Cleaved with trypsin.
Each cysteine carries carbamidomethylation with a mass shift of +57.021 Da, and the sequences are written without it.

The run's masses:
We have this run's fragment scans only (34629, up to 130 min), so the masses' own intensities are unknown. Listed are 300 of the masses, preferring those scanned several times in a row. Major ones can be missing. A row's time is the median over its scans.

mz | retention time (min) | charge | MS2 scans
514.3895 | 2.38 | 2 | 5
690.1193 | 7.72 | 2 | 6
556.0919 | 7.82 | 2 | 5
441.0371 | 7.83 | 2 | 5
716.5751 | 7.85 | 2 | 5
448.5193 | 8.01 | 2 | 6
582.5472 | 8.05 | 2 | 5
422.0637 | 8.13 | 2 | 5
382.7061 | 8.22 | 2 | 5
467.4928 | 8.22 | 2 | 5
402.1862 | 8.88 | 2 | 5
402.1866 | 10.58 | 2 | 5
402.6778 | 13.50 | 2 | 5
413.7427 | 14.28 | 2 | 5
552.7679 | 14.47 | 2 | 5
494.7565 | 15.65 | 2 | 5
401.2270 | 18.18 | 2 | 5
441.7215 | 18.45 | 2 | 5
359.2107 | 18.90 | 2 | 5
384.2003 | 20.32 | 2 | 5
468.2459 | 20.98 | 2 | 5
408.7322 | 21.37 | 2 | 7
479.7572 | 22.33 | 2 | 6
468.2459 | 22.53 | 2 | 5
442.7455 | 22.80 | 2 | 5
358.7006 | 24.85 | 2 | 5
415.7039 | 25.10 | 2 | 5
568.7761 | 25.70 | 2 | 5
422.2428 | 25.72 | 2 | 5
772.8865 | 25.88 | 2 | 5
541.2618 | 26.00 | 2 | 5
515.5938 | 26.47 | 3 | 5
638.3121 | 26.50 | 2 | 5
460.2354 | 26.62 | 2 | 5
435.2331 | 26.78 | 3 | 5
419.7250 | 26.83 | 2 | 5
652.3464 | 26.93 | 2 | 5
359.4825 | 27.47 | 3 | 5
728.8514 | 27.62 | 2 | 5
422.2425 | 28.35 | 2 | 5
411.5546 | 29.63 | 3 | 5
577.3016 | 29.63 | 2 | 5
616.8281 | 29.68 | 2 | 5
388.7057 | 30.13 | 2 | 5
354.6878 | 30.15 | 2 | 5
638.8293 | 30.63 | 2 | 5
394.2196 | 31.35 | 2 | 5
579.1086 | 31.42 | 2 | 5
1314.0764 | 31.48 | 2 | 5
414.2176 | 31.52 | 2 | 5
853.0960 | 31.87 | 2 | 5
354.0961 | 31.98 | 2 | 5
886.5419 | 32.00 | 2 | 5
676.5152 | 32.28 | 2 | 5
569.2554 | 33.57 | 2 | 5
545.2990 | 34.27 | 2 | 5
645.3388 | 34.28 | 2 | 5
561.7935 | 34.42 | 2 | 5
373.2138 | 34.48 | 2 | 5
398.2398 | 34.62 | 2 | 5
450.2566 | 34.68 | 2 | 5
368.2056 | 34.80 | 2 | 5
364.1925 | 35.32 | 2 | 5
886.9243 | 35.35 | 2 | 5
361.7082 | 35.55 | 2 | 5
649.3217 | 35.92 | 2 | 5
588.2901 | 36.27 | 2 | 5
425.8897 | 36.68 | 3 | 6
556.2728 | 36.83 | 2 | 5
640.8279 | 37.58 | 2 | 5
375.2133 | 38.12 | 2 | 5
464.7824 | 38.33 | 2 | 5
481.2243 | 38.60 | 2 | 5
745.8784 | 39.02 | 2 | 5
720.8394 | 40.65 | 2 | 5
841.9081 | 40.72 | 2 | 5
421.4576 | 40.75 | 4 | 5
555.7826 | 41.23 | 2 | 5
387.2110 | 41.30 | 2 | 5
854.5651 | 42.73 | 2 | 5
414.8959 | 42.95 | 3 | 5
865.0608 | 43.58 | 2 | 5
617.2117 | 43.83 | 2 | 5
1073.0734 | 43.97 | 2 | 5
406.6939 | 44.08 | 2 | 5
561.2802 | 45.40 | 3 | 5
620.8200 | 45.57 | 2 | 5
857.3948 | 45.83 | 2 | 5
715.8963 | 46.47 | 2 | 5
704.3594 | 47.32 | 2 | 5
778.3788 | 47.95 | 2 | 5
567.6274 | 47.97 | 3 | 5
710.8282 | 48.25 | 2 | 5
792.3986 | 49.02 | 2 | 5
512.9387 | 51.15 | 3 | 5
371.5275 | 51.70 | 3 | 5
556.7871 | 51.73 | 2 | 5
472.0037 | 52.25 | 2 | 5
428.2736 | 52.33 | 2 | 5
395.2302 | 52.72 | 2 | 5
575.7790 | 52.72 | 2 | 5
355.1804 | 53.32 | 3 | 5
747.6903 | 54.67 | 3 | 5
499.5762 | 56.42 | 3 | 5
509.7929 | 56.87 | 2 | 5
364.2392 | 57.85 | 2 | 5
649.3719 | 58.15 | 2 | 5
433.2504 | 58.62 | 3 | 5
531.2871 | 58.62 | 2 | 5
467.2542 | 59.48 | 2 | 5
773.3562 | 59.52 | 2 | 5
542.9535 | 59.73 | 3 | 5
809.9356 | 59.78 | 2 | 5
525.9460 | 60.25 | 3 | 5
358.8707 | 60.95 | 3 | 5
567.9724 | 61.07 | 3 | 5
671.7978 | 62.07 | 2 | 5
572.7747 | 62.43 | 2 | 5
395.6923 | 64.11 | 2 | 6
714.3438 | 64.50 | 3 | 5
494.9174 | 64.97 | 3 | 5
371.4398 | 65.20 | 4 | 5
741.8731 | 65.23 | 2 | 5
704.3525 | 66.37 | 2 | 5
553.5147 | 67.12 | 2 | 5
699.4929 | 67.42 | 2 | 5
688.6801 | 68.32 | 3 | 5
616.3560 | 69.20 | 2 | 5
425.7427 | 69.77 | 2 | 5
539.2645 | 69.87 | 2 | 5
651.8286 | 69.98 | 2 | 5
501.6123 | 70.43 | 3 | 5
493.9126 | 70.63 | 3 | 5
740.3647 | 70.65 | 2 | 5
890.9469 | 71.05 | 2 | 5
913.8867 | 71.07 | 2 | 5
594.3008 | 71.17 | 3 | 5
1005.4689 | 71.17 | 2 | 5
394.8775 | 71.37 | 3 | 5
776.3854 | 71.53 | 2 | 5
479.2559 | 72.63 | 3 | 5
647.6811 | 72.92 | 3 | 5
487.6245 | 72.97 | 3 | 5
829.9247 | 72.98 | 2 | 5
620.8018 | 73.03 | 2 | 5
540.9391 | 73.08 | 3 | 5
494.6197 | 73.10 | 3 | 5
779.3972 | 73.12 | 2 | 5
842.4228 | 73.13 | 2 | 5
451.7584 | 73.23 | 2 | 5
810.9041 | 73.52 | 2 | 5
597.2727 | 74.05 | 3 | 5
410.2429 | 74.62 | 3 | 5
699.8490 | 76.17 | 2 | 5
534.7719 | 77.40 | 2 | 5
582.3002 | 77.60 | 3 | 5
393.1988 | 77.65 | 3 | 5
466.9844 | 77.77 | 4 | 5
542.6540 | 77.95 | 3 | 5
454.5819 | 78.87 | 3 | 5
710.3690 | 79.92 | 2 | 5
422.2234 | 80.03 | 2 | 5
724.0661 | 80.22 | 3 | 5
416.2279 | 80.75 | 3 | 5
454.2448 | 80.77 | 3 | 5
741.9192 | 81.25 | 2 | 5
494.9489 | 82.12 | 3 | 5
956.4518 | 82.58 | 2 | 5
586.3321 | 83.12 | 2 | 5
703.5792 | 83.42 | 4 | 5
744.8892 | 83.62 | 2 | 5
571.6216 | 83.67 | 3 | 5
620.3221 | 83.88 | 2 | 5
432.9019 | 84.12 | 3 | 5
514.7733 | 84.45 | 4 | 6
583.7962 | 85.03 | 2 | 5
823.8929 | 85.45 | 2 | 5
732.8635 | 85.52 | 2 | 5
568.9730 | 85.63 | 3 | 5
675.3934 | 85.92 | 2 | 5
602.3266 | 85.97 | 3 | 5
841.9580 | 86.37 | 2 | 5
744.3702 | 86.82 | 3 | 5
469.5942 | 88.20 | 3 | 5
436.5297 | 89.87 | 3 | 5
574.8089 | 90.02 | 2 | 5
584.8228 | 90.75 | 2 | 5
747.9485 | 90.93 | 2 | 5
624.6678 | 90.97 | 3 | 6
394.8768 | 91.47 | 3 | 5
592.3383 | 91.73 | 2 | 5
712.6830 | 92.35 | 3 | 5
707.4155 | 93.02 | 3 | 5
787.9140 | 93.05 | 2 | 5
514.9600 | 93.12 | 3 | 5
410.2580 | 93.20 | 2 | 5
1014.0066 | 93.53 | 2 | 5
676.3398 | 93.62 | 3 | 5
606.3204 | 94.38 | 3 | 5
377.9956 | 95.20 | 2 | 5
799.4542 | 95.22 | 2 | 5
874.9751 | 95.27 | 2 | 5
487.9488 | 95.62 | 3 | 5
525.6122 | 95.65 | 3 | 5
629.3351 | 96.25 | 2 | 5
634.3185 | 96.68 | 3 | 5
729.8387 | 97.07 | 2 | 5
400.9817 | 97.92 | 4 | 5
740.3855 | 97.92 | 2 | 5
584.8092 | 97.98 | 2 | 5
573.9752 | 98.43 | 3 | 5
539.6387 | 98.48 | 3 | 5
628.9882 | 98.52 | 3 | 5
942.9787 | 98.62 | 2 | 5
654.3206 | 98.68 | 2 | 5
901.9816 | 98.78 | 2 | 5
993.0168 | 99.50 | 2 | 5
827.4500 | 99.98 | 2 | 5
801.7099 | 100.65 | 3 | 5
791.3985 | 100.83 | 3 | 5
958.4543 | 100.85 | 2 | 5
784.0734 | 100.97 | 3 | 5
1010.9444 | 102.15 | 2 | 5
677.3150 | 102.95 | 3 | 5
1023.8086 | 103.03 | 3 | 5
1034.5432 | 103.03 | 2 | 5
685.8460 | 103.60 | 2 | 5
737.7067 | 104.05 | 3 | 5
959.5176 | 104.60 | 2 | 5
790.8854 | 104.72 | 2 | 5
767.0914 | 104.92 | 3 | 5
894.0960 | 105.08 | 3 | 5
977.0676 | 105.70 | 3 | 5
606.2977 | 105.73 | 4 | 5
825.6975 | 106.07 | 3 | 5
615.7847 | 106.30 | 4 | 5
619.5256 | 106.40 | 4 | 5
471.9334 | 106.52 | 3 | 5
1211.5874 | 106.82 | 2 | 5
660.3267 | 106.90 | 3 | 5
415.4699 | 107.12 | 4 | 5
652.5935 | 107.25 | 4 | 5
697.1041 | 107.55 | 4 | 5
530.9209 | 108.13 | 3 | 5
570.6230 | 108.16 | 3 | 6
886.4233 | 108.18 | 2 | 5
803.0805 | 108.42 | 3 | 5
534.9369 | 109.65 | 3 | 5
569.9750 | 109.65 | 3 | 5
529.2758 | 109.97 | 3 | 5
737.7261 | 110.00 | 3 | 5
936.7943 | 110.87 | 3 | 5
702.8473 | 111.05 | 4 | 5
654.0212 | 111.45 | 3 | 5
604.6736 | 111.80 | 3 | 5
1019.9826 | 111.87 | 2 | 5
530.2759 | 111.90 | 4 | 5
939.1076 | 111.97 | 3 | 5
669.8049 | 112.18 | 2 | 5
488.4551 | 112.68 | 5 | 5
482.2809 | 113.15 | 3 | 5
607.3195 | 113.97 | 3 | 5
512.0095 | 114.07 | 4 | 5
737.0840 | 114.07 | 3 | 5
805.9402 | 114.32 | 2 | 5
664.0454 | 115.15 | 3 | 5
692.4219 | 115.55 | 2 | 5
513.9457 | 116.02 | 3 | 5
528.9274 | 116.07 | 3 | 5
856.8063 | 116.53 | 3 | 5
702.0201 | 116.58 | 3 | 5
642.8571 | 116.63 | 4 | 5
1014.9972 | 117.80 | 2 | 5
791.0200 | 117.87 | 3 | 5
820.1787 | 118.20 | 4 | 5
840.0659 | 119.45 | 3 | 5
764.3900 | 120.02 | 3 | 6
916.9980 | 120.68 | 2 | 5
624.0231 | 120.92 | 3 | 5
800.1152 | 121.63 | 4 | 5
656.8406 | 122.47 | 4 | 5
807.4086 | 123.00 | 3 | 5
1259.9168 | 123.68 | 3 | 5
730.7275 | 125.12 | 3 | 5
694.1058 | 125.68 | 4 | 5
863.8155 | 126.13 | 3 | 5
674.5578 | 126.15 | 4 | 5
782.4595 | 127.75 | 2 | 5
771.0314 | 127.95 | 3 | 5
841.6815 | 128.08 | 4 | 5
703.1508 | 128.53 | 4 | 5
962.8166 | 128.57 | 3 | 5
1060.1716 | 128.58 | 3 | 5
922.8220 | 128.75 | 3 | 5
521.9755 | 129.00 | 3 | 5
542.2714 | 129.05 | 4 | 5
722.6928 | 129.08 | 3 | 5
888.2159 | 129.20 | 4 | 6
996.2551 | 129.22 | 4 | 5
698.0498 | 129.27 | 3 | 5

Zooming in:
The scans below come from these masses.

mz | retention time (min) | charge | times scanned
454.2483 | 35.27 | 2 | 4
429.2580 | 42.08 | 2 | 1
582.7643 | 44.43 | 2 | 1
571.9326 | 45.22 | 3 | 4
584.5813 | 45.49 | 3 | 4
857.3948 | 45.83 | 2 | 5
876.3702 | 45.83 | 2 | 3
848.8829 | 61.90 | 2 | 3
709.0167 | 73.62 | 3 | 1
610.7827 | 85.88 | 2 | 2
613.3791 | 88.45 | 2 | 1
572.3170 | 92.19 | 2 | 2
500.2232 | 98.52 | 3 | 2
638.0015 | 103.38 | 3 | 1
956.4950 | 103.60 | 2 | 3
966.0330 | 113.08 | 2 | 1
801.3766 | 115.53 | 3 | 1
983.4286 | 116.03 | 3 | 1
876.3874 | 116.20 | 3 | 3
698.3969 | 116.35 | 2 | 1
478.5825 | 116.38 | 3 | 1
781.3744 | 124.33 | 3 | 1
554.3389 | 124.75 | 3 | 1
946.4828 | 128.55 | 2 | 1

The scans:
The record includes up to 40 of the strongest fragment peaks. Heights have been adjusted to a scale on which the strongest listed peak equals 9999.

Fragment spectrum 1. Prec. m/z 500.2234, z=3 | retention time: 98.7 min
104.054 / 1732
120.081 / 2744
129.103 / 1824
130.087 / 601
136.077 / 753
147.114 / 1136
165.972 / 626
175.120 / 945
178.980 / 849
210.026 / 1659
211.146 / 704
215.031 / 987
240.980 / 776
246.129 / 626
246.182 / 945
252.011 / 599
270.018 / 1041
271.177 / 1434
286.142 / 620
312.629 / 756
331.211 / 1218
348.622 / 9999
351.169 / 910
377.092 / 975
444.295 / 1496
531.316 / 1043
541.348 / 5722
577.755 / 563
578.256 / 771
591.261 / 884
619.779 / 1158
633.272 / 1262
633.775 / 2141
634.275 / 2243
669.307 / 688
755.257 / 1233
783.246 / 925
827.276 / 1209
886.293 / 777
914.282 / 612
Matched peaks: 175.12 -> y1; 331.21 -> y3; 444.30 -> y4; 541.35 -> y5; 271.18 -> y5 2+; 577.76 -> y10 2+; 827.28 -> b7; 246.13 -> a2; 104.05 -> M immonium; 578.26 -> y10 2+ isotope
Sequences that fit:
1) CIATPDMMPLVGR, carrying a calcium ion in place of two protons (+37.947 Da) at an undetermined site: fairly confident, 90%

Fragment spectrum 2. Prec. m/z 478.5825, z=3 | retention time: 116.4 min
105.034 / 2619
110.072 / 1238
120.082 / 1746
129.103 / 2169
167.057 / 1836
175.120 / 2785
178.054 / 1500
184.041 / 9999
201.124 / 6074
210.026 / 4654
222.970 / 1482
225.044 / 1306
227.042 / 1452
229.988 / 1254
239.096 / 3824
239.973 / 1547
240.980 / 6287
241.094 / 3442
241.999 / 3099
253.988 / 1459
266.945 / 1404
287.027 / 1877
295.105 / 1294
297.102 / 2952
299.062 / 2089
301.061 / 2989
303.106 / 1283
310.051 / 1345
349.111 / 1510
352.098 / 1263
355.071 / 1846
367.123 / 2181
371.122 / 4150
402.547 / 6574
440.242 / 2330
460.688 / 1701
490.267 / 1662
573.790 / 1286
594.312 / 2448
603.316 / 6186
Matched peaks: no ion series assigned
Sequences that fit: no confident match

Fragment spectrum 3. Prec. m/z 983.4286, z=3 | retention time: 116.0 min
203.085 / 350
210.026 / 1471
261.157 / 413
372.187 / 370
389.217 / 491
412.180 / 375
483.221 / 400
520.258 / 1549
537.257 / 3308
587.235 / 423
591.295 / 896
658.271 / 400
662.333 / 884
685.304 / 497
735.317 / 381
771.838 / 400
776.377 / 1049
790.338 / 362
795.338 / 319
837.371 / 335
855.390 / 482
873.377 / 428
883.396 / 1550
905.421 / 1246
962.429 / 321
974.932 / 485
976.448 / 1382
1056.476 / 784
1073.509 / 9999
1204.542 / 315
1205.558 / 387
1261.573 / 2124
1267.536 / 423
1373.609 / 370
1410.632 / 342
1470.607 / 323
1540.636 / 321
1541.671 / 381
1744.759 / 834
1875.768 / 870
Matched peaks: 261.16 -> y2; 389.22 -> y3; 520.26 -> y4; 591.30 -> y5; 662.33 -> y6; 776.38 -> y7; 905.42 -> y8; 976.45 -> y9; 1073.51 -> y10; 537.26 -> y10 2+; 1204.54 -> y11; 1261.57 -> y12; 1373.61 -> y25 2+; 203.09 -> b2; 883.40 -> b8; 735.32 -> b13 2+; 1744.76 -> b16; 1875.77 -> b17; 372.19 -> y3-NH3; 1056.48 -> y10-NH3; 962.43 -> b9-H2O; 483.22 -> internal-PAENA; 587.24 -> internal-PMGWD; 658.27 -> internal-PMGWDA
Sequences that fit:
1) AMGCNVLHPMGWDAFGMPAENAAMQNK: confident, 99%

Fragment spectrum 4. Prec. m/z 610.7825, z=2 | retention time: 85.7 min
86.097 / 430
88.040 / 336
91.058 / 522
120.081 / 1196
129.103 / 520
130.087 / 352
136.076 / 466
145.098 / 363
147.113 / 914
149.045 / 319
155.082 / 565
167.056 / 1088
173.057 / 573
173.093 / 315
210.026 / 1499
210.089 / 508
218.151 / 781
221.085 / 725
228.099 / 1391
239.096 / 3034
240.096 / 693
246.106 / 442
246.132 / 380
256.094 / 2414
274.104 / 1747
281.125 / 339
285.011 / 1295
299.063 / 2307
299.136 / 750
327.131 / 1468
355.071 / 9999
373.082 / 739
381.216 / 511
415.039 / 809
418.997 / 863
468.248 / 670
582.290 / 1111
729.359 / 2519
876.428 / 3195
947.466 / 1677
Matched peaks: 147.11 -> y1; 218.15 -> y2; 381.22 -> y3; 468.25 -> y4; 582.29 -> y5; 729.36 -> y6; 876.43 -> y7; 947.47 -> y8; 173.06 -> b2; 274.10 -> b3; 129.10 -> y1-H2O; 130.09 -> y1-NH3; 256.09 -> b3-H2O; 327.13 -> b4-H2O; 88.04 -> a1; 145.10 -> internal-TA-CO; 155.08 -> internal-TA-H2O; 173.09 -> internal-TA; 120.08 -> F immonium; 136.08 -> Y immonium
Sequences that fit:
1) DGTAFFNSYAK: confident, 99%

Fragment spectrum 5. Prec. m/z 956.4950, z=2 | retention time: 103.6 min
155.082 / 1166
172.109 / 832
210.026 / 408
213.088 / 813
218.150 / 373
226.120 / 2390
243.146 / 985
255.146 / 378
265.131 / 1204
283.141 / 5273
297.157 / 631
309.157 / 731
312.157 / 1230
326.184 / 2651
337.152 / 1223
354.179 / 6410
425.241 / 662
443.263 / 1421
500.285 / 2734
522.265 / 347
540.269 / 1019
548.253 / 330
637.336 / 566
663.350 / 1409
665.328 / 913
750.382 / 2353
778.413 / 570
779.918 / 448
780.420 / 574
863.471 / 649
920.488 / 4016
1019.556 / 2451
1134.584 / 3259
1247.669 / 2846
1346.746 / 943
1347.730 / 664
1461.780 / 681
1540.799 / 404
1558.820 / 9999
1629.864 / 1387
Matched peaks: 218.15 -> y2; 443.26 -> y4; 500.29 -> y5; 663.35 -> y6; 750.38 -> y7; 863.47 -> y8; 920.49 -> y9; 1019.56 -> y10; 1134.58 -> y11; 1247.67 -> y12; 1346.75 -> y13; 1558.82 -> y15; 779.92 -> y15 2+; 1629.86 -> y16; 155.08 -> b2; 283.14 -> b3; 354.18 -> b4; 665.33 -> b7; 778.41 -> b8; 1540.80 -> y15-H2O; 265.13 -> b3-H2O; 337.15 -> b4-NH3; 548.25 -> b6-H2O; 255.15 -> a3; 326.18 -> a4; 637.34 -> a7; 213.09 -> internal-PD; 226.12 -> internal-PQ; 297.16 -> internal-PQA; 312.16 -> internal-PDV; 425.24 -> internal-PDVI; 540.27 -> internal-PDVID; 780.42 -> y15 2+ isotope
Sequences that fit:
1) GPQAPDVIDVGLSYGPQAK: confident, 99%

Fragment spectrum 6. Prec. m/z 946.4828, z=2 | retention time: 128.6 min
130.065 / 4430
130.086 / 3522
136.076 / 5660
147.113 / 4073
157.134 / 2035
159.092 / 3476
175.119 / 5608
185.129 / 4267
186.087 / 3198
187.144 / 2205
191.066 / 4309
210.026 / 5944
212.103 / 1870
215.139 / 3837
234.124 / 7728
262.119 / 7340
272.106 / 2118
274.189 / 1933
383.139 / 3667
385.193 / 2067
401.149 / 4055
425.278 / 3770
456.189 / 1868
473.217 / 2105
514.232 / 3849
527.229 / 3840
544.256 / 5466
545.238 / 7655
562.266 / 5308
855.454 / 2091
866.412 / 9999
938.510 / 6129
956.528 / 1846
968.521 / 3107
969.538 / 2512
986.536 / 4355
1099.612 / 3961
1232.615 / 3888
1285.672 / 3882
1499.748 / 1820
Matched peaks: 191.07 -> y2; 262.12 -> b2; 562.27 -> b6; 986.54 -> b10; 1099.61 -> b11; 1285.67 -> b13; 473.22 -> b5-H2O; 544.26 -> b6-H2O; 545.24 -> b6-NH3; 968.52 -> b10-H2O; 1499.75 -> b15-H2O; 234.12 -> a2; 425.28 -> internal-PTLL
Sequences that fit:
1) NFGTAAPTLLIEGMTLAGD: fairly confident, 90%

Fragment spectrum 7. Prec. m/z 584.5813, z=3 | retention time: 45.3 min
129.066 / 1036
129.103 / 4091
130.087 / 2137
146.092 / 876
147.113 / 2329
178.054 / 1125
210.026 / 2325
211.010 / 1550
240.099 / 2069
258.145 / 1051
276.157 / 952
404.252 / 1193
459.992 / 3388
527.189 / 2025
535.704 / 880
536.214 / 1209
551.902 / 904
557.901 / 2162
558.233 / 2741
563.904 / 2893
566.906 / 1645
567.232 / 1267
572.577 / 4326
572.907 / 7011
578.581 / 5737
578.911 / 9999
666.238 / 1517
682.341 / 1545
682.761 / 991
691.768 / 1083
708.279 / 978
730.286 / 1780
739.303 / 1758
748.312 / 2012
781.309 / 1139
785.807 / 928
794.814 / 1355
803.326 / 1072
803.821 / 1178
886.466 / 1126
Matched peaks: 147.11 -> y1; 276.16 -> y2; 404.25 -> y3; 682.34 -> y5; 691.77 -> y11 2+; 748.31 -> y12 2+; 666.24 -> b5; 803.33 -> b13 2+; 129.10 -> y1-H2O; 130.09 -> y1-NH3; 258.15 -> y2-H2O; 682.76 -> y11-H2O 2+; 739.30 -> y12-H2O 2+; 803.82 -> y13-NH3 2+; 240.10 -> b2-NH3; 730.29 -> b12-NH3 2+; 794.81 -> b13-NH3 2+; 578.58 -> precursor-H2O 3+; 578.91 -> precursor-NH3 3+
Sequences that fit:
1) QQIEETTSDYDKEK and a calcium ion in place of two protons (+37.947 Da), position not fixed by the fragments: fairly confident, 90%

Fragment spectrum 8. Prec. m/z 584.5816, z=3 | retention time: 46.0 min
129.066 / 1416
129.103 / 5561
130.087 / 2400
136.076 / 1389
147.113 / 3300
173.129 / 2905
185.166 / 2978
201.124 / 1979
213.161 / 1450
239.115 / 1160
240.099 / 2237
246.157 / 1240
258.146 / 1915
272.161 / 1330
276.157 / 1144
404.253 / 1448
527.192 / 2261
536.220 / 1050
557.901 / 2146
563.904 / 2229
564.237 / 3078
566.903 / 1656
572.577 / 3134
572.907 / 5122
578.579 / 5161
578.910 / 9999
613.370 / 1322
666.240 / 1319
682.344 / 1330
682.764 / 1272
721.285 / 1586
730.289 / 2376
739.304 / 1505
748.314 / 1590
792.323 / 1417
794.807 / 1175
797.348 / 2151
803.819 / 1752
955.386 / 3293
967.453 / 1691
Same precursor as scan 7. The peaks in common include scan 7's b5, y1, y2, y3, y5 and y12 2+.
Matched peaks: 147.11 -> y1; 276.16 -> y2; 404.25 -> y3; 682.34 -> y5; 748.31 -> y12 2+; 666.24 -> b5; 129.10 -> y1-H2O; 130.09 -> y1-NH3; 258.15 -> y2-H2O; 682.76 -> y11-H2O 2+; 739.30 -> y12-H2O 2+; 239.12 -> b2-H2O; 240.10 -> b2-NH3; 730.29 -> b12-NH3 2+; 794.81 -> b13-NH3 2+; 578.58 -> precursor-H2O 3+; 578.91 -> precursor-NH3 3+; 136.08 -> Y immonium
Sequences that fit:
1) QQIEETTSDYDKEK with a calcium ion in place of two protons (+37.947 Da) (unlocalised): fairly confident, 90%

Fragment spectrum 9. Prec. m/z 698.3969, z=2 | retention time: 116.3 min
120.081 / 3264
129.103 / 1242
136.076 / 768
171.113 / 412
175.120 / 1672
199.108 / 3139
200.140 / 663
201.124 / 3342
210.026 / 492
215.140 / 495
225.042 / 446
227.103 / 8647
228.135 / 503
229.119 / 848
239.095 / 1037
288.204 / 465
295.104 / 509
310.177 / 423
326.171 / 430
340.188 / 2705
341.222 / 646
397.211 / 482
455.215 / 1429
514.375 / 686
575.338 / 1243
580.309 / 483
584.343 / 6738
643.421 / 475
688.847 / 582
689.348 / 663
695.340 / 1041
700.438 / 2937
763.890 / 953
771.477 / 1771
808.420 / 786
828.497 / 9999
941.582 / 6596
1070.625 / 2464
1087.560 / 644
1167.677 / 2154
Matched peaks: 175.12 -> y1; 288.20 -> y2; 514.38 -> y4; 643.42 -> y5; 700.44 -> y6; 771.48 -> y7; 828.50 -> y8; 941.58 -> y9; 1070.63 -> y10; 1167.68 -> y11; 584.34 -> y11 2+; 229.12 -> b2; 326.17 -> b3; 455.22 -> b4; 575.34 -> y11-H2O 2+; 201.12 -> a2; 171.11 -> internal-LG; 199.11 -> internal-PE-CO; 227.10 -> internal-PE; 340.19 -> internal-LPE; 397.21 -> internal-PELG
Sequences that fit:
1) DLPELGAGEILIR: confident, 99%

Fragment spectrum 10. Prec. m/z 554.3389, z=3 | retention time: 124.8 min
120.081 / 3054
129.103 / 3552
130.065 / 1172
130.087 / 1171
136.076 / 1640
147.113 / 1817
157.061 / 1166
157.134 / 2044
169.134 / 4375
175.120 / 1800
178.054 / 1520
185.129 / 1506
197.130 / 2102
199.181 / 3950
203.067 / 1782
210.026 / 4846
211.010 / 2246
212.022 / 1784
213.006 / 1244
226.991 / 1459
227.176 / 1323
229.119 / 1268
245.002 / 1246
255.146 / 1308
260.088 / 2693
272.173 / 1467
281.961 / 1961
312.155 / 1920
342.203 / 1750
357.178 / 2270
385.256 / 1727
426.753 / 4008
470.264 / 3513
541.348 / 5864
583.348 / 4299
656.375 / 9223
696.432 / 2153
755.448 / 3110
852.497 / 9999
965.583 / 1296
Matched peaks: 175.12 -> y1; 272.17 -> y2; 385.26 -> y3; 541.35 -> y5; 656.38 -> y6; 755.45 -> y7; 852.50 -> y8; 426.75 -> y8 2+; 965.58 -> y9; 227.18 -> b2; 342.20 -> b3; 583.35 -> b6; 696.43 -> b7; 255.15 -> y2-NH3; 199.18 -> a2; 157.13 -> internal-LA-CO; 169.13 -> internal-PV-CO; 185.13 -> internal-LA; 197.13 -> internal-PV; 229.12 -> internal-ID; 312.16 -> internal-PVD; 357.18 -> internal-DLAG
Sequences that fit:
1) LIDLAGILPVDGVLPR: confident, 99%

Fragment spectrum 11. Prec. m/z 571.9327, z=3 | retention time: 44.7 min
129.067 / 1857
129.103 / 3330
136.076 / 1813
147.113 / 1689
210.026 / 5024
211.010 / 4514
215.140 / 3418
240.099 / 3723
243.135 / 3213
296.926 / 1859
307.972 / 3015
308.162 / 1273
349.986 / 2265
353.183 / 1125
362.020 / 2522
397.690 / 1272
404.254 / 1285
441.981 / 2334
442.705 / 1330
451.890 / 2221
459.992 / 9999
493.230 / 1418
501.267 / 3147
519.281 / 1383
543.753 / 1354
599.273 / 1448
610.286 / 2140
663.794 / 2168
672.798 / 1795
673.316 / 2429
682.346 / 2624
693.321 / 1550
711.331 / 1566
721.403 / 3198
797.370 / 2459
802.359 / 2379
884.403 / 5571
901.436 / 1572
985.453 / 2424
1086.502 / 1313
Compared with scan 7, this peptide measures about 37.95 Da lighter. Recurring here: scan 7's y1, y3 and y5. Shifted by that mass, divided by the ion's charge: scan 7's y11 2+ to 672.80.
Matched peaks: 147.11 -> y1; 404.25 -> y3; 519.28 -> y4; 682.35 -> y5; 797.37 -> y6; 884.40 -> y7; 442.71 -> y7 2+; 985.45 -> y8; 493.23 -> y8 2+; 1086.50 -> y9; 543.75 -> y9 2+; 672.80 -> y11 2+; 129.10 -> y1-H2O; 501.27 -> y4-H2O; 599.27 -> y10-H2O 2+; 663.79 -> y11-H2O 2+; 240.10 -> b2-NH3; 353.18 -> b3-NH3; 610.29 -> b5-H2O; 711.33 -> b6-H2O; 215.14 -> internal-IE-CO; 243.14 -> internal-IE; 136.08 -> Y immonium
Sequences that fit:
1) QQIEETTSDYDKEK: confident, 99%

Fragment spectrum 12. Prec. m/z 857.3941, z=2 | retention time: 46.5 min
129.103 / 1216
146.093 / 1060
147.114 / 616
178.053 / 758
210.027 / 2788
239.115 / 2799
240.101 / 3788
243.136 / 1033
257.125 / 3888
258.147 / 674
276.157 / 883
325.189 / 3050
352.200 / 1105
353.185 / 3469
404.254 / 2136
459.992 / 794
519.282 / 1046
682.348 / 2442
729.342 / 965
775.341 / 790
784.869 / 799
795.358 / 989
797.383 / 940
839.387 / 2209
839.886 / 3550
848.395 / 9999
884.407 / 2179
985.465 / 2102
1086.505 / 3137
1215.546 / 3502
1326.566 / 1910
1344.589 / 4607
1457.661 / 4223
The same neutral mass as scan 11, at another charge, but 2 min later. Shared peaks include that scan's y1, y3, y4, y5, y6, y7, y8 and y9.
Matched peaks: 147.11 -> y1; 276.16 -> y2; 404.25 -> y3; 519.28 -> y4; 682.35 -> y5; 797.38 -> y6; 884.41 -> y7; 985.47 -> y8; 1086.51 -> y9; 1215.55 -> y10; 1344.59 -> y11; 1457.66 -> y12; 257.13 -> b2; 729.34 -> b6; 129.10 -> y1-H2O; 258.15 -> y2-H2O; 1326.57 -> y11-H2O; 239.12 -> b2-H2O; 240.10 -> b2-NH3; 352.20 -> b3-H2O; 353.19 -> b3-NH3; 775.34 -> b13-H2O 2+; 848.40 -> precursor-H2O 2+; 243.14 -> internal-IE
Sequences that fit:
1) QQIEETTSDYDKEK: confident, 99%

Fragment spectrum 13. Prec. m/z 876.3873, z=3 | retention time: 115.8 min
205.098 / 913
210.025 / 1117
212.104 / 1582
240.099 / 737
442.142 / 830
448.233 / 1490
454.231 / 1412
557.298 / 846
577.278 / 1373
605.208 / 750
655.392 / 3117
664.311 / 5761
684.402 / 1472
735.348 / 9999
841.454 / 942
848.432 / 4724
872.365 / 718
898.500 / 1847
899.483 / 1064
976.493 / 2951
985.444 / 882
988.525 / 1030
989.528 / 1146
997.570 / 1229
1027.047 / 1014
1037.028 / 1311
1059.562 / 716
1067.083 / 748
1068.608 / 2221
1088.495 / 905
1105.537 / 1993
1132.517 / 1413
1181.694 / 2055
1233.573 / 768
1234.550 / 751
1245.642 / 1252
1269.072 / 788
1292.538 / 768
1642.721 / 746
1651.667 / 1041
Matched peaks: 448.23 -> y3; 577.28 -> y4; 664.31 -> y5; 735.35 -> y6; 848.43 -> y7; 976.49 -> y8; 1105.54 -> y9; 1642.72 -> y13; 205.10 -> b2; 872.37 -> b8; 985.44 -> b9; 1132.52 -> b10; 1292.54 -> b11; 1651.67 -> b14; 1088.50 -> y9-NH3
Sequences that fit:
1) GFTQDDAHIFCTEEQLASECLR: confident, 99%

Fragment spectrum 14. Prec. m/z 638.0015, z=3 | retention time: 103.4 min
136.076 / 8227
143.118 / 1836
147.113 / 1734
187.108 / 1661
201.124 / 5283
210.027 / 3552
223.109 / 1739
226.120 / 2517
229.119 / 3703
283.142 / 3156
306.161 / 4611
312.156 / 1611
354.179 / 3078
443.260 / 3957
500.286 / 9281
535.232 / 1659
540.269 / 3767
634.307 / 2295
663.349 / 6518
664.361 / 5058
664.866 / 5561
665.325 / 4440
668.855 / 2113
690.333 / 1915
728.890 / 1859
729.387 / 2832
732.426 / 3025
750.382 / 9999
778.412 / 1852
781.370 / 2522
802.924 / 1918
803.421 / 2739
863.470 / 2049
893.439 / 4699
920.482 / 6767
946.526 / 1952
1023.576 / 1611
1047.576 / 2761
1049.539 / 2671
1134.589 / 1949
The same neutral mass as scan 5, in a different charge state and at about the same time. Shared peaks include that scan's b8, y4, y5, y6, y7, y8, y9 and y11.
Matched peaks: 147.11 -> y1; 443.26 -> y4; 500.29 -> y5; 663.35 -> y6; 750.38 -> y7; 863.47 -> y8; 920.48 -> y9; 1134.59 -> y11; 283.14 -> b3; 354.18 -> b4; 665.33 -> b7; 778.41 -> b8; 893.44 -> b9; 1049.54 -> b11; 201.12 -> y2-NH3; 664.87 -> y13-H2O 2+; 226.12 -> internal-PQ; 229.12 -> internal-ID; 312.16 -> internal-PDV; 540.27 -> internal-PDVID; 136.08 -> Y immonium
Sequences that fit:
1) GPQAPDVIDVGLSYGPQAK: confident, 99%

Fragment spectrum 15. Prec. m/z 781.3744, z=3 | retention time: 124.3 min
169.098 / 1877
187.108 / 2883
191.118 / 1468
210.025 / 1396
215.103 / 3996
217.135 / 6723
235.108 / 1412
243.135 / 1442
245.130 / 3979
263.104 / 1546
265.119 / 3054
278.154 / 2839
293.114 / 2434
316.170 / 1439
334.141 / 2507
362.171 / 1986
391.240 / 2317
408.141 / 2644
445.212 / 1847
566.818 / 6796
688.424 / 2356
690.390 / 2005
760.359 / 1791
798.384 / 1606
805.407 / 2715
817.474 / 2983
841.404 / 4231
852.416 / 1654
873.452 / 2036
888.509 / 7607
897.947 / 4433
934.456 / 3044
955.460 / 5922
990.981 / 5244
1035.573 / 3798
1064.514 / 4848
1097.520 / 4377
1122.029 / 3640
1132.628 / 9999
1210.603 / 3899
Matched peaks: 278.15 -> y2; 391.24 -> y3; 841.40 -> y14 2+; 897.95 -> y15 2+; 955.46 -> y16 2+; 990.98 -> y17 2+; 1064.51 -> y18 2+; 1122.03 -> y19 2+; 215.10 -> b2; 362.17 -> b3; 187.11 -> a2; 316.17 -> internal-MAL; 334.14 -> internal-DFA; 445.21 -> internal-MALE
Sequences that fit:
1) VDFADLSMIDREDMALELMK: fairly confident, 90%
Probable co-eluting peptide: YEDLGKVEYLPFAESVELIK, charge 3, m/z 781.41; its peaks: 293.11 -> b2; 408.14 -> b3; 688.42 -> y6; 805.41 -> b7; 817.47 -> y7; 888.51 -> y8; 934.46 -> b8; 1035.57 -> y9; 1097.52 -> b9; 1132.63 -> y10; 1210.60 -> b10

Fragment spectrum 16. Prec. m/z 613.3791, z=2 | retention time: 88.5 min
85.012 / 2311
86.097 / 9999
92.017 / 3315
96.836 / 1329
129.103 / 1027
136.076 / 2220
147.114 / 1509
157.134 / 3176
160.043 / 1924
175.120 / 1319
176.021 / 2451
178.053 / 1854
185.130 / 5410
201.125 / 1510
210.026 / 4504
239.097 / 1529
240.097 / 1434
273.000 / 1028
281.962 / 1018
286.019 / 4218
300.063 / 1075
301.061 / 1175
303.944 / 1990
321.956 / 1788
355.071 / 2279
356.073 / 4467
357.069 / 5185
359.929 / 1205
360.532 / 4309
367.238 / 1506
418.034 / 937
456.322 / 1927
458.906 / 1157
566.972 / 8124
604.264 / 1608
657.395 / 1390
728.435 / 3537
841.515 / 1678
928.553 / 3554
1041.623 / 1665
Matched peaks: 147.11 -> y1; 456.32 -> y4; 657.40 -> y6; 728.44 -> y7; 841.52 -> y8; 928.55 -> y9; 185.13 -> b2; 129.10 -> y1-H2O; 367.24 -> b4-H2O; 157.13 -> a2; 86.10 -> L/I immonium
Sequences that fit:
1) IALSIANSPLVK: confident, 99%

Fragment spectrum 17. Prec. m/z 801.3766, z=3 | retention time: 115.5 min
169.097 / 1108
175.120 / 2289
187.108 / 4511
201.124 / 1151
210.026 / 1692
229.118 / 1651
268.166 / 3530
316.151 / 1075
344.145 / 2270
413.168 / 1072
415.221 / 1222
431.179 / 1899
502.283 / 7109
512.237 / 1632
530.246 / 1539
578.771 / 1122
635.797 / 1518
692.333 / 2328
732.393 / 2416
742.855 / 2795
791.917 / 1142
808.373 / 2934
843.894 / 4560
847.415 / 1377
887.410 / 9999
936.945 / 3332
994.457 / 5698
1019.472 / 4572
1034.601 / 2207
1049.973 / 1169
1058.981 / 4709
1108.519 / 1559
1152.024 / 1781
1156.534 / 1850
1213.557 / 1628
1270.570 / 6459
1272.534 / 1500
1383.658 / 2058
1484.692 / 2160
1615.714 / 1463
Matched peaks: 175.12 -> y1; 502.28 -> y4; 732.39 -> y6; 847.42 -> y7; 1156.53 -> y10; 578.77 -> y10 2+; 1213.56 -> y11; 1270.57 -> y12; 635.80 -> y12 2+; 1484.69 -> y14; 742.86 -> y14 2+; 808.37 -> y15 2+; 843.89 -> y16 2+; 887.41 -> y17 2+; 936.95 -> y18 2+; 994.46 -> y19 2+; 1058.98 -> y20 2+; 1108.52 -> y21 2+; 1152.02 -> y22 2+; 187.11 -> b2; 415.22 -> b4; 530.25 -> b5; 1019.47 -> b10; 1383.66 -> b14; 692.33 -> b14 2+; 1049.97 -> y20-H2O 2+; 169.10 -> b2-H2O; 268.17 -> b3-H2O; 512.24 -> b5-H2O; 201.12 -> internal-VE-CO; 229.12 -> internal-VE; 316.15 -> internal-SVE; 344.15 -> internal-VED; 431.18 -> internal-SVED
Sequences that fit:
1) VSVEDVSAMTLGGHGDDMVPMVR: confident, 99%

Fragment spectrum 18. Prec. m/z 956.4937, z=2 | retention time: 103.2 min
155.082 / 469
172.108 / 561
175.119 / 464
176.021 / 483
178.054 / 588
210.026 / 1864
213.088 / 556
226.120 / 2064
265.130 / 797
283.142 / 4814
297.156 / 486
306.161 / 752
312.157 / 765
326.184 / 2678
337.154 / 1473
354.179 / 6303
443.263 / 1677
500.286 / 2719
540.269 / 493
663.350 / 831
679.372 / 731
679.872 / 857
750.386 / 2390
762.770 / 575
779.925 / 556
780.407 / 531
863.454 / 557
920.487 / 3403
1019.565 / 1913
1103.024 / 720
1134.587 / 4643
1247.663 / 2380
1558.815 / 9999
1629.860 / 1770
The same precursor as scan 5 and at about the same time. The peaks in common include scan 5's y6, y7, y9, y10, y11, y12, y15 and y16.
Matched peaks: 443.26 -> y4; 500.29 -> y5; 663.35 -> y6; 750.39 -> y7; 920.49 -> y9; 1019.57 -> y10; 1134.59 -> y11; 1247.66 -> y12; 1558.82 -> y15; 1629.86 -> y16; 155.08 -> b2; 283.14 -> b3; 354.18 -> b4; 265.13 -> b3-H2O; 337.15 -> b4-NH3; 326.18 -> a4; 213.09 -> internal-PD; 226.12 -> internal-PQ; 297.16 -> internal-PQA; 312.16 -> internal-PDV; 540.27 -> internal-PDVID
Sequences that fit:
1) GPQAPDVIDVGLSYGPQAK: confident, 99%

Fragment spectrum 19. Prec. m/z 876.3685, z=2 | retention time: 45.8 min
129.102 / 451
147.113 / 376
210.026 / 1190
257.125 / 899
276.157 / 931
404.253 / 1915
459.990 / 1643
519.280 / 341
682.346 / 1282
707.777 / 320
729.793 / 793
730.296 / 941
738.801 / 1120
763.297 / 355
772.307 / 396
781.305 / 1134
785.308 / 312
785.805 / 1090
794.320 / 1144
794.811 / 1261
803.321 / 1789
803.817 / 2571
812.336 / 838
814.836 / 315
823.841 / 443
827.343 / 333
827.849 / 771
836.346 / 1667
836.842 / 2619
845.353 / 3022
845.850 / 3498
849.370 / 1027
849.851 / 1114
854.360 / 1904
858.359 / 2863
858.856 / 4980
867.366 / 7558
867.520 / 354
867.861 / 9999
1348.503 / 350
Same neutral mass as scan 7, at another charge. A modification may sit on another residue here, which would move the fragments between the two sites. Recurring here: that scan's b13 2+, y1, y2, y3 and y5.
Matched peaks: 147.11 -> y1; 276.16 -> y2; 404.25 -> y3; 519.28 -> y4; 682.35 -> y5; 812.34 -> y13 2+; 257.13 -> b2; 1348.50 -> b11; 738.80 -> b12 2+; 803.32 -> b13 2+; 129.10 -> y1-H2O; 729.79 -> b12-H2O 2+; 730.30 -> b12-NH3 2+; 794.32 -> b13-H2O 2+; 794.81 -> b13-NH3 2+; 867.37 -> precursor-H2O 2+; 867.86 -> precursor-NH3 2+; 803.82 -> b13 2+ isotope
Sequences that fit:
1) QQIEETTSDYDKEK with a calcium ion in place of two protons (+37.947 Da); the site is not settled: fairly confident, 90%

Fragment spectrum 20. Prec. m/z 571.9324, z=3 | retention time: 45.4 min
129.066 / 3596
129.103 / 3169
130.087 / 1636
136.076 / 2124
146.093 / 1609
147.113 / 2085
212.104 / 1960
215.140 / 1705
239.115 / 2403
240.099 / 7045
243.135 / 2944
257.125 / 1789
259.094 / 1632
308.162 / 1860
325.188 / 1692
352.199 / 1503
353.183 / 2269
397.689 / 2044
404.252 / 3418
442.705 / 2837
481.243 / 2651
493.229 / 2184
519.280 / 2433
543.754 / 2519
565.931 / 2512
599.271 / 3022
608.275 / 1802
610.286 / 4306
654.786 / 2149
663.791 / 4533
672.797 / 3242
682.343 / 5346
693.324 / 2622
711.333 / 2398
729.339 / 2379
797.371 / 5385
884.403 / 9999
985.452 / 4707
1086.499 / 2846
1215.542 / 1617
Same precursor as scan 11. Shared peaks include scan 11's y6, y7, y7 2+, y8, y8 2+, y9, y9 2+ and y11 2+.
Matched peaks: 147.11 -> y1; 404.25 -> y3; 519.28 -> y4; 682.34 -> y5; 797.37 -> y6; 884.40 -> y7; 442.71 -> y7 2+; 985.45 -> y8; 493.23 -> y8 2+; 1086.50 -> y9; 543.75 -> y9 2+; 1215.54 -> y10; 608.28 -> y10 2+; 672.80 -> y11 2+; 257.13 -> b2; 729.34 -> b6; 129.10 -> y1-H2O; 130.09 -> y1-NH3; 599.27 -> y10-H2O 2+; 663.79 -> y11-H2O 2+; 239.12 -> b2-H2O; 240.10 -> b2-NH3; 352.20 -> b3-H2O; 353.18 -> b3-NH3; 481.24 -> b4-H2O; 610.29 -> b5-H2O; 711.33 -> b6-H2O; 565.93 -> precursor-H2O 3+; 215.14 -> internal-IE-CO; 243.14 -> internal-IE; 259.09 -> internal-EE; 136.08 -> Y immonium
Sequences that fit:
1) QQIEETTSDYDKEK: confident, 99%

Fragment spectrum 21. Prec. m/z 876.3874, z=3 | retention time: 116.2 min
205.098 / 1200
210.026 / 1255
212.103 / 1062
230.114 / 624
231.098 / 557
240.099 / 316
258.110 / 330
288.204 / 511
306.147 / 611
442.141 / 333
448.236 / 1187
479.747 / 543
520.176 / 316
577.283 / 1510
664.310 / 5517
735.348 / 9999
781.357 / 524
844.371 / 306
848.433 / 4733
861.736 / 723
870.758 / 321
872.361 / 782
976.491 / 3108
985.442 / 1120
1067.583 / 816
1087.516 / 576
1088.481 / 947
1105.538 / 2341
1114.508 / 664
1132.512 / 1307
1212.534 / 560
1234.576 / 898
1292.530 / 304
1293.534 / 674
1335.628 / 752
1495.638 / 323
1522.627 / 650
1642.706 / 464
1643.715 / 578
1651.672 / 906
Same precursor as scan 13 and at about the same time. Recurring here: that scan's b14, y3, y4, y5, y6, y7, y8 and y9.
Matched peaks: 288.20 -> y2; 448.24 -> y3; 577.28 -> y4; 664.31 -> y5; 735.35 -> y6; 848.43 -> y7; 976.49 -> y8; 1105.54 -> y9; 1234.58 -> y10; 1335.63 -> y11; 205.10 -> b2; 306.15 -> b3; 872.36 -> b8; 985.44 -> b9; 1132.51 -> b10; 1292.53 -> b11; 1522.63 -> b13; 1651.67 -> b14; 479.75 -> y8-H2O 2+; 1087.52 -> y9-H2O; 1088.48 -> y18-H2O 2+; 1114.51 -> b10-H2O; 212.10 -> internal-TQ-H2O; 230.11 -> internal-TQ; 231.10 -> internal-TE; 240.10 -> internal-EQ-H2O; 258.11 -> internal-EQ; 520.18 -> internal-CTEE
Sequences that fit:
1) GFTQDDAHIFCTEEQLASECLR: confident, 99%

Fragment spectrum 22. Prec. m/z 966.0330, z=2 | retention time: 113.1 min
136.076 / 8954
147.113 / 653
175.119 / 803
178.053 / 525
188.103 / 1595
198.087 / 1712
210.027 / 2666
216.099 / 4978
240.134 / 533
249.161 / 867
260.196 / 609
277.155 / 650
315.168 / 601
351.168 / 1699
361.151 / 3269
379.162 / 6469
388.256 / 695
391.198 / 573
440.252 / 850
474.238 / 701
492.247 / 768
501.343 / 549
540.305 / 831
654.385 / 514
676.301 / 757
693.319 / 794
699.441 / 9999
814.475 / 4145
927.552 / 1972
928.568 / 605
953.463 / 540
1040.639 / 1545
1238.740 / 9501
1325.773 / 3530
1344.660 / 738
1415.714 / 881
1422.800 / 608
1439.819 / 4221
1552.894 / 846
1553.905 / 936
Matched peaks: 147.11 -> y1; 260.20 -> y2; 388.26 -> y3; 501.34 -> y4; 699.44 -> y6; 814.48 -> y7; 927.55 -> y8; 1040.64 -> y9; 1238.74 -> y11; 1325.77 -> y12; 1439.82 -> y13; 1552.89 -> y14; 216.10 -> b2; 379.16 -> b3; 492.25 -> b4; 693.32 -> b6; 654.39 -> y12-H2O 2+; 1422.80 -> y13-NH3; 198.09 -> b2-H2O; 361.15 -> b3-H2O; 474.24 -> b4-H2O; 676.30 -> b6-NH3; 188.10 -> a2; 351.17 -> a3; 249.16 -> internal-YL-CO; 277.16 -> internal-YL; 315.17 -> internal-LNS; 391.20 -> internal-YLN; 440.25 -> internal-PTLQ; 540.31 -> internal-PTLLD; 136.08 -> Y immonium; 1553.91 -> y14 isotope
Sequences that fit:
1) NTYLNSPTLLDPTLQLK: confident, 99%

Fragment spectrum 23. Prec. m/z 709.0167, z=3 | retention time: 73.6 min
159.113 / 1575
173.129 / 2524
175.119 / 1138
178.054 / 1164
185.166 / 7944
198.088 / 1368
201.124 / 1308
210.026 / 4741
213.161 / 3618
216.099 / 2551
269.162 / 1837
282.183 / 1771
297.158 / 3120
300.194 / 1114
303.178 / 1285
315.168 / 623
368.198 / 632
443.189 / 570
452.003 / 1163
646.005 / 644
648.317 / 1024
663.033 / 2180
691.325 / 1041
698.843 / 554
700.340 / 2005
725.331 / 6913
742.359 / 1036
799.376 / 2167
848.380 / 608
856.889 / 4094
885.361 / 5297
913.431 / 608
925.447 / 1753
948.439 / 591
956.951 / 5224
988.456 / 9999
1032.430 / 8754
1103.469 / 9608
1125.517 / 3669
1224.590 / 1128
Matched peaks: 175.12 -> y1; 303.18 -> y2; 691.33 -> y5; 988.46 -> y8; 1125.52 -> y9; 1224.59 -> y10; 648.32 -> y11 2+; 698.84 -> y12 2+; 742.36 -> y13 2+; 799.38 -> y14 2+; 856.89 -> y15 2+; 913.43 -> y16 2+; 956.95 -> y17 2+; 213.16 -> b2; 300.19 -> b3; 848.38 -> y15-NH3 2+; 948.44 -> y17-NH3 2+; 282.18 -> b3-H2O; 185.17 -> a2; 173.13 -> internal-LS-CO; 201.12 -> internal-LS
Sequences that fit:
1) VLSIDNSTAVHPAEMQEQR: confident, 99%

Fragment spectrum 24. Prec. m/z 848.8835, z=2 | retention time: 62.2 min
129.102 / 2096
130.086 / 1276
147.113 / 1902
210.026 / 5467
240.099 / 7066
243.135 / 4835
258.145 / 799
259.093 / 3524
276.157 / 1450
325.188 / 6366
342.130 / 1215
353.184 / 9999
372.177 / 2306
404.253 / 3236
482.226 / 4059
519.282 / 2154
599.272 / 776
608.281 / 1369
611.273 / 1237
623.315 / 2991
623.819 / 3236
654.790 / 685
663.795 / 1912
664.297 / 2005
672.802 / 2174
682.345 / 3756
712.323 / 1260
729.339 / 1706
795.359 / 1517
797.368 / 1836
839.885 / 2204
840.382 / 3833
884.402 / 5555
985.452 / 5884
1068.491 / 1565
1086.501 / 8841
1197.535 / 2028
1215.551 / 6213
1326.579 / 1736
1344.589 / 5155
Relative to scan 12, the neutral mass is about 17.02 Da lighter. The peaks in common include scan 12's y4, y5, y6, y7, y8, y9, y10 and y11. Shifted by that mass: that scan's b2 to 240.10, b6 to 712.32.
Matched peaks: 147.11 -> y1; 276.16 -> y2; 404.25 -> y3; 519.28 -> y4; 682.35 -> y5; 797.37 -> y6; 884.40 -> y7; 985.45 -> y8; 1086.50 -> y9; 1215.55 -> y10; 608.28 -> y10 2+; 1344.59 -> y11; 672.80 -> y11 2+; 729.34 -> y12 2+; 240.10 -> b2; 353.18 -> b3; 482.23 -> b4; 611.27 -> b5; 712.32 -> b6; 129.10 -> y1-H2O; 130.09 -> y1-NH3; 258.15 -> y2-H2O; 1068.49 -> y9-H2O; 1197.54 -> y10-H2O; 599.27 -> y10-H2O 2+; 1326.58 -> y11-H2O; 663.80 -> y11-H2O 2+; 795.36 -> b7-H2O; 325.19 -> a3; 839.89 -> precursor-H2O 2+; 840.38 -> precursor-NH3 2+; 243.14 -> internal-IE; 259.09 -> internal-EE; 372.18 -> internal-IEE; 664.30 -> y11-H2O 2+ isotope
Sequences that fit:
1) [Gln->pyro-Glu]-QQIEETTSDYDKEK: confident, 99%

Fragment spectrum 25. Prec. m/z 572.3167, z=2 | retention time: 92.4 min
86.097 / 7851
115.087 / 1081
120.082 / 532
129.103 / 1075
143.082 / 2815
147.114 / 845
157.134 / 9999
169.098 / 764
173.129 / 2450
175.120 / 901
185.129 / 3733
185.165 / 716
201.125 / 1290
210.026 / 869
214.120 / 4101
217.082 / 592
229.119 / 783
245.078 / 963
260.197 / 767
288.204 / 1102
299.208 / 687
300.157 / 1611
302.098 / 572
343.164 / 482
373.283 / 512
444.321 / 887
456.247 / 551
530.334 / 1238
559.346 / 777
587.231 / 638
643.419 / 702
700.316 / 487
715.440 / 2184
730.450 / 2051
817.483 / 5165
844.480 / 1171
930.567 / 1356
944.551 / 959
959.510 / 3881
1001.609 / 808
Matched peaks: 147.11 -> y1; 260.20 -> y2; 373.28 -> y3; 444.32 -> y4; 559.35 -> y5; 143.08 -> b2; 700.32 -> b7; 129.10 -> y1-H2O; 115.09 -> a2; 300.16 -> internal-DAL; 86.10 -> L/I immonium
Sequences that fit:
1) AAEIEADALLK: confident, 99%
Probable co-eluting peptide: AAALSSIIEIR, charge 2, m/z 572.34; its peaks: 175.12 -> y1; 214.12 -> b3; 288.20 -> y2; 530.33 -> y4; 643.42 -> y5; 730.45 -> y6; 817.48 -> y7; 930.57 -> y8; 1001.61 -> y9

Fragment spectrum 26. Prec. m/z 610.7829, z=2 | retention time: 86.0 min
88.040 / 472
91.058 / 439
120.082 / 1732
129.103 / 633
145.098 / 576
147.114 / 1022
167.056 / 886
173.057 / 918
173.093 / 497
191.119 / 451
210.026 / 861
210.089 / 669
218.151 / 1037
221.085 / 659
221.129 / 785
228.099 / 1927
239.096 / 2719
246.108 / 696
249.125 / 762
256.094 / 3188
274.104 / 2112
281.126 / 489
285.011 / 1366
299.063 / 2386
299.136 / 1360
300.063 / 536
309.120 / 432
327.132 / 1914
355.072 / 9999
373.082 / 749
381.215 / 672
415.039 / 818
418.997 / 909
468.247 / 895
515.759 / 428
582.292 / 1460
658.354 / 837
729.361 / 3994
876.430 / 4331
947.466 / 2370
Same precursor as scan 4 and at about the same time. The peaks in common include that scan's y1, y2, y3, y4, y5, y6, y7 and y8.
Matched peaks: 147.11 -> y1; 218.15 -> y2; 381.22 -> y3; 468.25 -> y4; 582.29 -> y5; 729.36 -> y6; 876.43 -> y7; 947.47 -> y8; 173.06 -> b2; 274.10 -> b3; 129.10 -> y1-H2O; 515.76 -> y9-H2O 2+; 256.09 -> b3-H2O; 327.13 -> b4-H2O; 88.04 -> a1; 246.11 -> a3; 145.10 -> internal-TA-CO; 173.09 -> internal-TA; 120.08 -> F immonium
Sequences that fit:
1) DGTAFFNSYAK: confident, 99%

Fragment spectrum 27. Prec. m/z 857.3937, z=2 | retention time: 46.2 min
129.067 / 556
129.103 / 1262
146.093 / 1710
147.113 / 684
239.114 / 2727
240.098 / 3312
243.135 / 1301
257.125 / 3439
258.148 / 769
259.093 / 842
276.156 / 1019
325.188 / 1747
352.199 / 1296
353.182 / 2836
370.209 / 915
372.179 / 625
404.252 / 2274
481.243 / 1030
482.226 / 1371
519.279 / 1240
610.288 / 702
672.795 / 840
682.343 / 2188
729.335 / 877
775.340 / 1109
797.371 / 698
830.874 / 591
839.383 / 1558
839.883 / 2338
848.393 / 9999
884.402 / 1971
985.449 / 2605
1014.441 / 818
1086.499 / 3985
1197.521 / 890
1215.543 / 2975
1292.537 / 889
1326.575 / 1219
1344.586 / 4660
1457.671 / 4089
Same precursor as scan 12 and at about the same time. Shared peaks include scan 12's y5, y6, y7, y8, y9, y10, y11 and y12.
Matched peaks: 147.11 -> y1; 276.16 -> y2; 404.25 -> y3; 519.28 -> y4; 682.34 -> y5; 797.37 -> y6; 884.40 -> y7; 985.45 -> y8; 1086.50 -> y9; 1215.54 -> y10; 1344.59 -> y11; 672.80 -> y11 2+; 1457.67 -> y12; 257.13 -> b2; 370.21 -> b3; 129.10 -> y1-H2O; 258.15 -> y2-H2O; 1197.52 -> y10-H2O; 1326.58 -> y11-H2O; 239.11 -> b2-H2O; 240.10 -> b2-NH3; 352.20 -> b3-H2O; 353.18 -> b3-NH3; 481.24 -> b4-H2O; 482.23 -> b4-NH3; 610.29 -> b5-H2O; 1014.44 -> b9-H2O; 1292.54 -> b11-H2O; 775.34 -> b13-H2O 2+; 848.39 -> precursor-H2O 2+; 243.14 -> internal-IE; 259.09 -> internal-EE; 372.18 -> internal-IEE
Sequences that fit:
1) QQIEETTSDYDKEK: confident, 99%

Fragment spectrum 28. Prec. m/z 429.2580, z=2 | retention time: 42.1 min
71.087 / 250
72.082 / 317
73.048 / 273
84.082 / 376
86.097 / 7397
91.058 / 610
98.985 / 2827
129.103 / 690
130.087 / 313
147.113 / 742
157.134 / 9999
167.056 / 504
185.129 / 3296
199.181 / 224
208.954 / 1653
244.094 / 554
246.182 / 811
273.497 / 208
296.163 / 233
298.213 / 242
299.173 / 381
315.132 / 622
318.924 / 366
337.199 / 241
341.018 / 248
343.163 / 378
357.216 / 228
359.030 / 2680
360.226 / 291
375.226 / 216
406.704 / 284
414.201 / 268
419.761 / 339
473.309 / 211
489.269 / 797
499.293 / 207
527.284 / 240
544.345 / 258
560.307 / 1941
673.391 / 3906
Matched peaks: 147.11 -> y1; 246.18 -> y2; 375.23 -> y3; 489.27 -> y4; 560.31 -> y5; 673.39 -> y6; 337.20 -> y6 2+; 185.13 -> b2; 298.21 -> b3; 129.10 -> y1-H2O; 130.09 -> y1-NH3; 357.22 -> y3-H2O; 157.13 -> a2; 244.09 -> internal-NE; 299.17 -> internal-LAN; 315.13 -> internal-ANE; 343.16 -> internal-NEV; 414.20 -> internal-ANEV; 72.08 -> V immonium; 84.08 -> K-NH3 immonium; 86.10 -> L/I immonium
Sequences that fit:
1) AILANEVK: fairly confident, 95%

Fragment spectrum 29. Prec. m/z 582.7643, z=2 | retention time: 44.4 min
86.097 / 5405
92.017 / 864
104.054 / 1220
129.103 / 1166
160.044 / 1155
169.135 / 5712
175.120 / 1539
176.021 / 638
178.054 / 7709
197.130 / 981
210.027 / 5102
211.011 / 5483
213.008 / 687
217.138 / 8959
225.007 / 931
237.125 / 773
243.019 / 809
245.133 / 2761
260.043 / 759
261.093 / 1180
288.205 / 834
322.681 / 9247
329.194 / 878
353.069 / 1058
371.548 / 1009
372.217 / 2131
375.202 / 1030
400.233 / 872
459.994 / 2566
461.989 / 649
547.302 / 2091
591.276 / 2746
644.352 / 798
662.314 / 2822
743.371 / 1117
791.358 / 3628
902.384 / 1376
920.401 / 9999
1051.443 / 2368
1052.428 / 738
Matched peaks: 175.12 -> y1; 791.36 -> y6; 920.40 -> y7; 1051.44 -> y8; 245.13 -> b2; 902.38 -> y7-H2O; 217.14 -> a2; 86.10 -> L/I immonium; 104.05 -> M immonium
Sequences that fit:
1) LMERCGQDR: doubtful, 25%

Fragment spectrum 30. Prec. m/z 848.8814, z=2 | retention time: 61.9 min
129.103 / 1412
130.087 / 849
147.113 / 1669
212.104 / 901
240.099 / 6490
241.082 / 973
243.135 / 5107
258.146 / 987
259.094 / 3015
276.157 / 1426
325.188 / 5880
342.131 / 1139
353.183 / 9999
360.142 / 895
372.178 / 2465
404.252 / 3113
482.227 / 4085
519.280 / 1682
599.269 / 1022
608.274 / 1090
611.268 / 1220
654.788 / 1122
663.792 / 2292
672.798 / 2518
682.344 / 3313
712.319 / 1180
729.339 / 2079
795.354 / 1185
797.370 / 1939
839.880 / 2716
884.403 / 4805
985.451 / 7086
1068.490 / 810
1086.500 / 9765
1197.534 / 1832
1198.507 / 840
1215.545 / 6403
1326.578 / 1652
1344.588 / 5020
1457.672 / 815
The same precursor as scan 24 and at about the same time. Recurring here: that scan's y7, y8, y9, y10, y10 2+, y11, y11 2+ and y12 2+.
Matched peaks: 147.11 -> y1; 276.16 -> y2; 404.25 -> y3; 519.28 -> y4; 682.34 -> y5; 797.37 -> y6; 884.40 -> y7; 985.45 -> y8; 1086.50 -> y9; 1215.55 -> y10; 608.27 -> y10 2+; 1344.59 -> y11; 672.80 -> y11 2+; 1457.67 -> y12; 729.34 -> y12 2+; 240.10 -> b2; 353.18 -> b3; 482.23 -> b4; 611.27 -> b5; 712.32 -> b6; 129.10 -> y1-H2O; 130.09 -> y1-NH3; 258.15 -> y2-H2O; 1068.49 -> y9-H2O; 1197.53 -> y10-H2O; 1198.51 -> y10-NH3; 599.27 -> y10-H2O 2+; 1326.58 -> y11-H2O; 663.79 -> y11-H2O 2+; 795.35 -> b7-H2O; 212.10 -> a2; 325.19 -> a3; 839.88 -> precursor-H2O 2+; 241.08 -> internal-EE-H2O; 243.14 -> internal-IE; 259.09 -> internal-EE; 342.13 -> internal-EET-H2O; 360.14 -> internal-EET; 372.18 -> internal-IEE
Sequences that fit:
1) [Gln->pyro-Glu]-QQIEETTSDYDKEK: confident, 99%

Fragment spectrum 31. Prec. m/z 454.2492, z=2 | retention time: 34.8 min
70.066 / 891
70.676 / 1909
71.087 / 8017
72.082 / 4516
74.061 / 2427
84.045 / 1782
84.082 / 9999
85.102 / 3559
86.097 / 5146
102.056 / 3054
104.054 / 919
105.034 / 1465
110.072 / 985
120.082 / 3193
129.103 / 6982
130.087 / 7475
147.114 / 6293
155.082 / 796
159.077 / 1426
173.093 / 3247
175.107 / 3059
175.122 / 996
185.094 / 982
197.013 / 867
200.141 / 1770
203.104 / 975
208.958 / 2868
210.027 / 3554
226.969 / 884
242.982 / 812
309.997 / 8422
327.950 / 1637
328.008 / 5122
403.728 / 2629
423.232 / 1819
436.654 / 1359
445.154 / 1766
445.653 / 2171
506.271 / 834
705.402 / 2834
Matched peaks: 147.11 -> y1; 506.27 -> y4; 705.40 -> y6; 403.73 -> y7 2+; 203.10 -> b2; 129.10 -> y1-H2O; 130.09 -> y1-NH3; 185.09 -> b2-H2O; 74.06 -> a1; 175.11 -> a2; 84.08 -> K-NH3 immonium; 86.10 -> L/I immonium; 104.05 -> M immonium
Sequences that fit:
1) TTAKDIMK: confident, 99%

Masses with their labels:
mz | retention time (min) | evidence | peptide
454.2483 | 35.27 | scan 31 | TTAKDIMK
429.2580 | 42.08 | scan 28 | AILANEVK
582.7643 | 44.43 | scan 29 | LMERCGQDR (only a guess)
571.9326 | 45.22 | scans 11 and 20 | QQIEETTSDYDKEK
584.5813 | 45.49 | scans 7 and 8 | QQIEETTSDYDKEK with a calcium ion in place of two protons (+37.947 Da) (unlocalised)
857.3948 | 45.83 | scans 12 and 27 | QQIEETTSDYDKEK
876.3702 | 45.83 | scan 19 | QQIEETTSDYDKEK with a calcium ion in place of two protons (+37.947 Da) (unlocalised)
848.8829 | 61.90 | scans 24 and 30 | [Gln->pyro-Glu]-QQIEETTSDYDKEK
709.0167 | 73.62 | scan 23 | VLSIDNSTAVHPAEMQEQR
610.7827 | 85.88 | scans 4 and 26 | DGTAFFNSYAK
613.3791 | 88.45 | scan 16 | IALSIANSPLVK
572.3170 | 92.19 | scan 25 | AAEIEADALLK
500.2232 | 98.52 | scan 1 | CIATPDMMPLVGR plus a calcium ion in place of two protons (+37.947 Da), site not determined
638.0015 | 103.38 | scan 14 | GPQAPDVIDVGLSYGPQAK
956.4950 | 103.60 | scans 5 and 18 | GPQAPDVIDVGLSYGPQAK
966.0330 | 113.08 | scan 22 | NTYLNSPTLLDPTLQLK
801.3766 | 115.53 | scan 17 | VSVEDVSAMTLGGHGDDMVPMVR
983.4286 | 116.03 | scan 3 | AMGCNVLHPMGWDAFGMPAENAAMQNK
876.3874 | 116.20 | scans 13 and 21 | GFTQDDAHIFCTEEQLASECLR
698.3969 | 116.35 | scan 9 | DLPELGAGEILIR
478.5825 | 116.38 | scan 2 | unlabelled
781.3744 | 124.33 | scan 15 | VDFADLSMIDREDMALELMK
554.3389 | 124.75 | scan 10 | LIDLAGILPVDGVLPR
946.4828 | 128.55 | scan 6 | NFGTAAPTLLIEGMTLAGD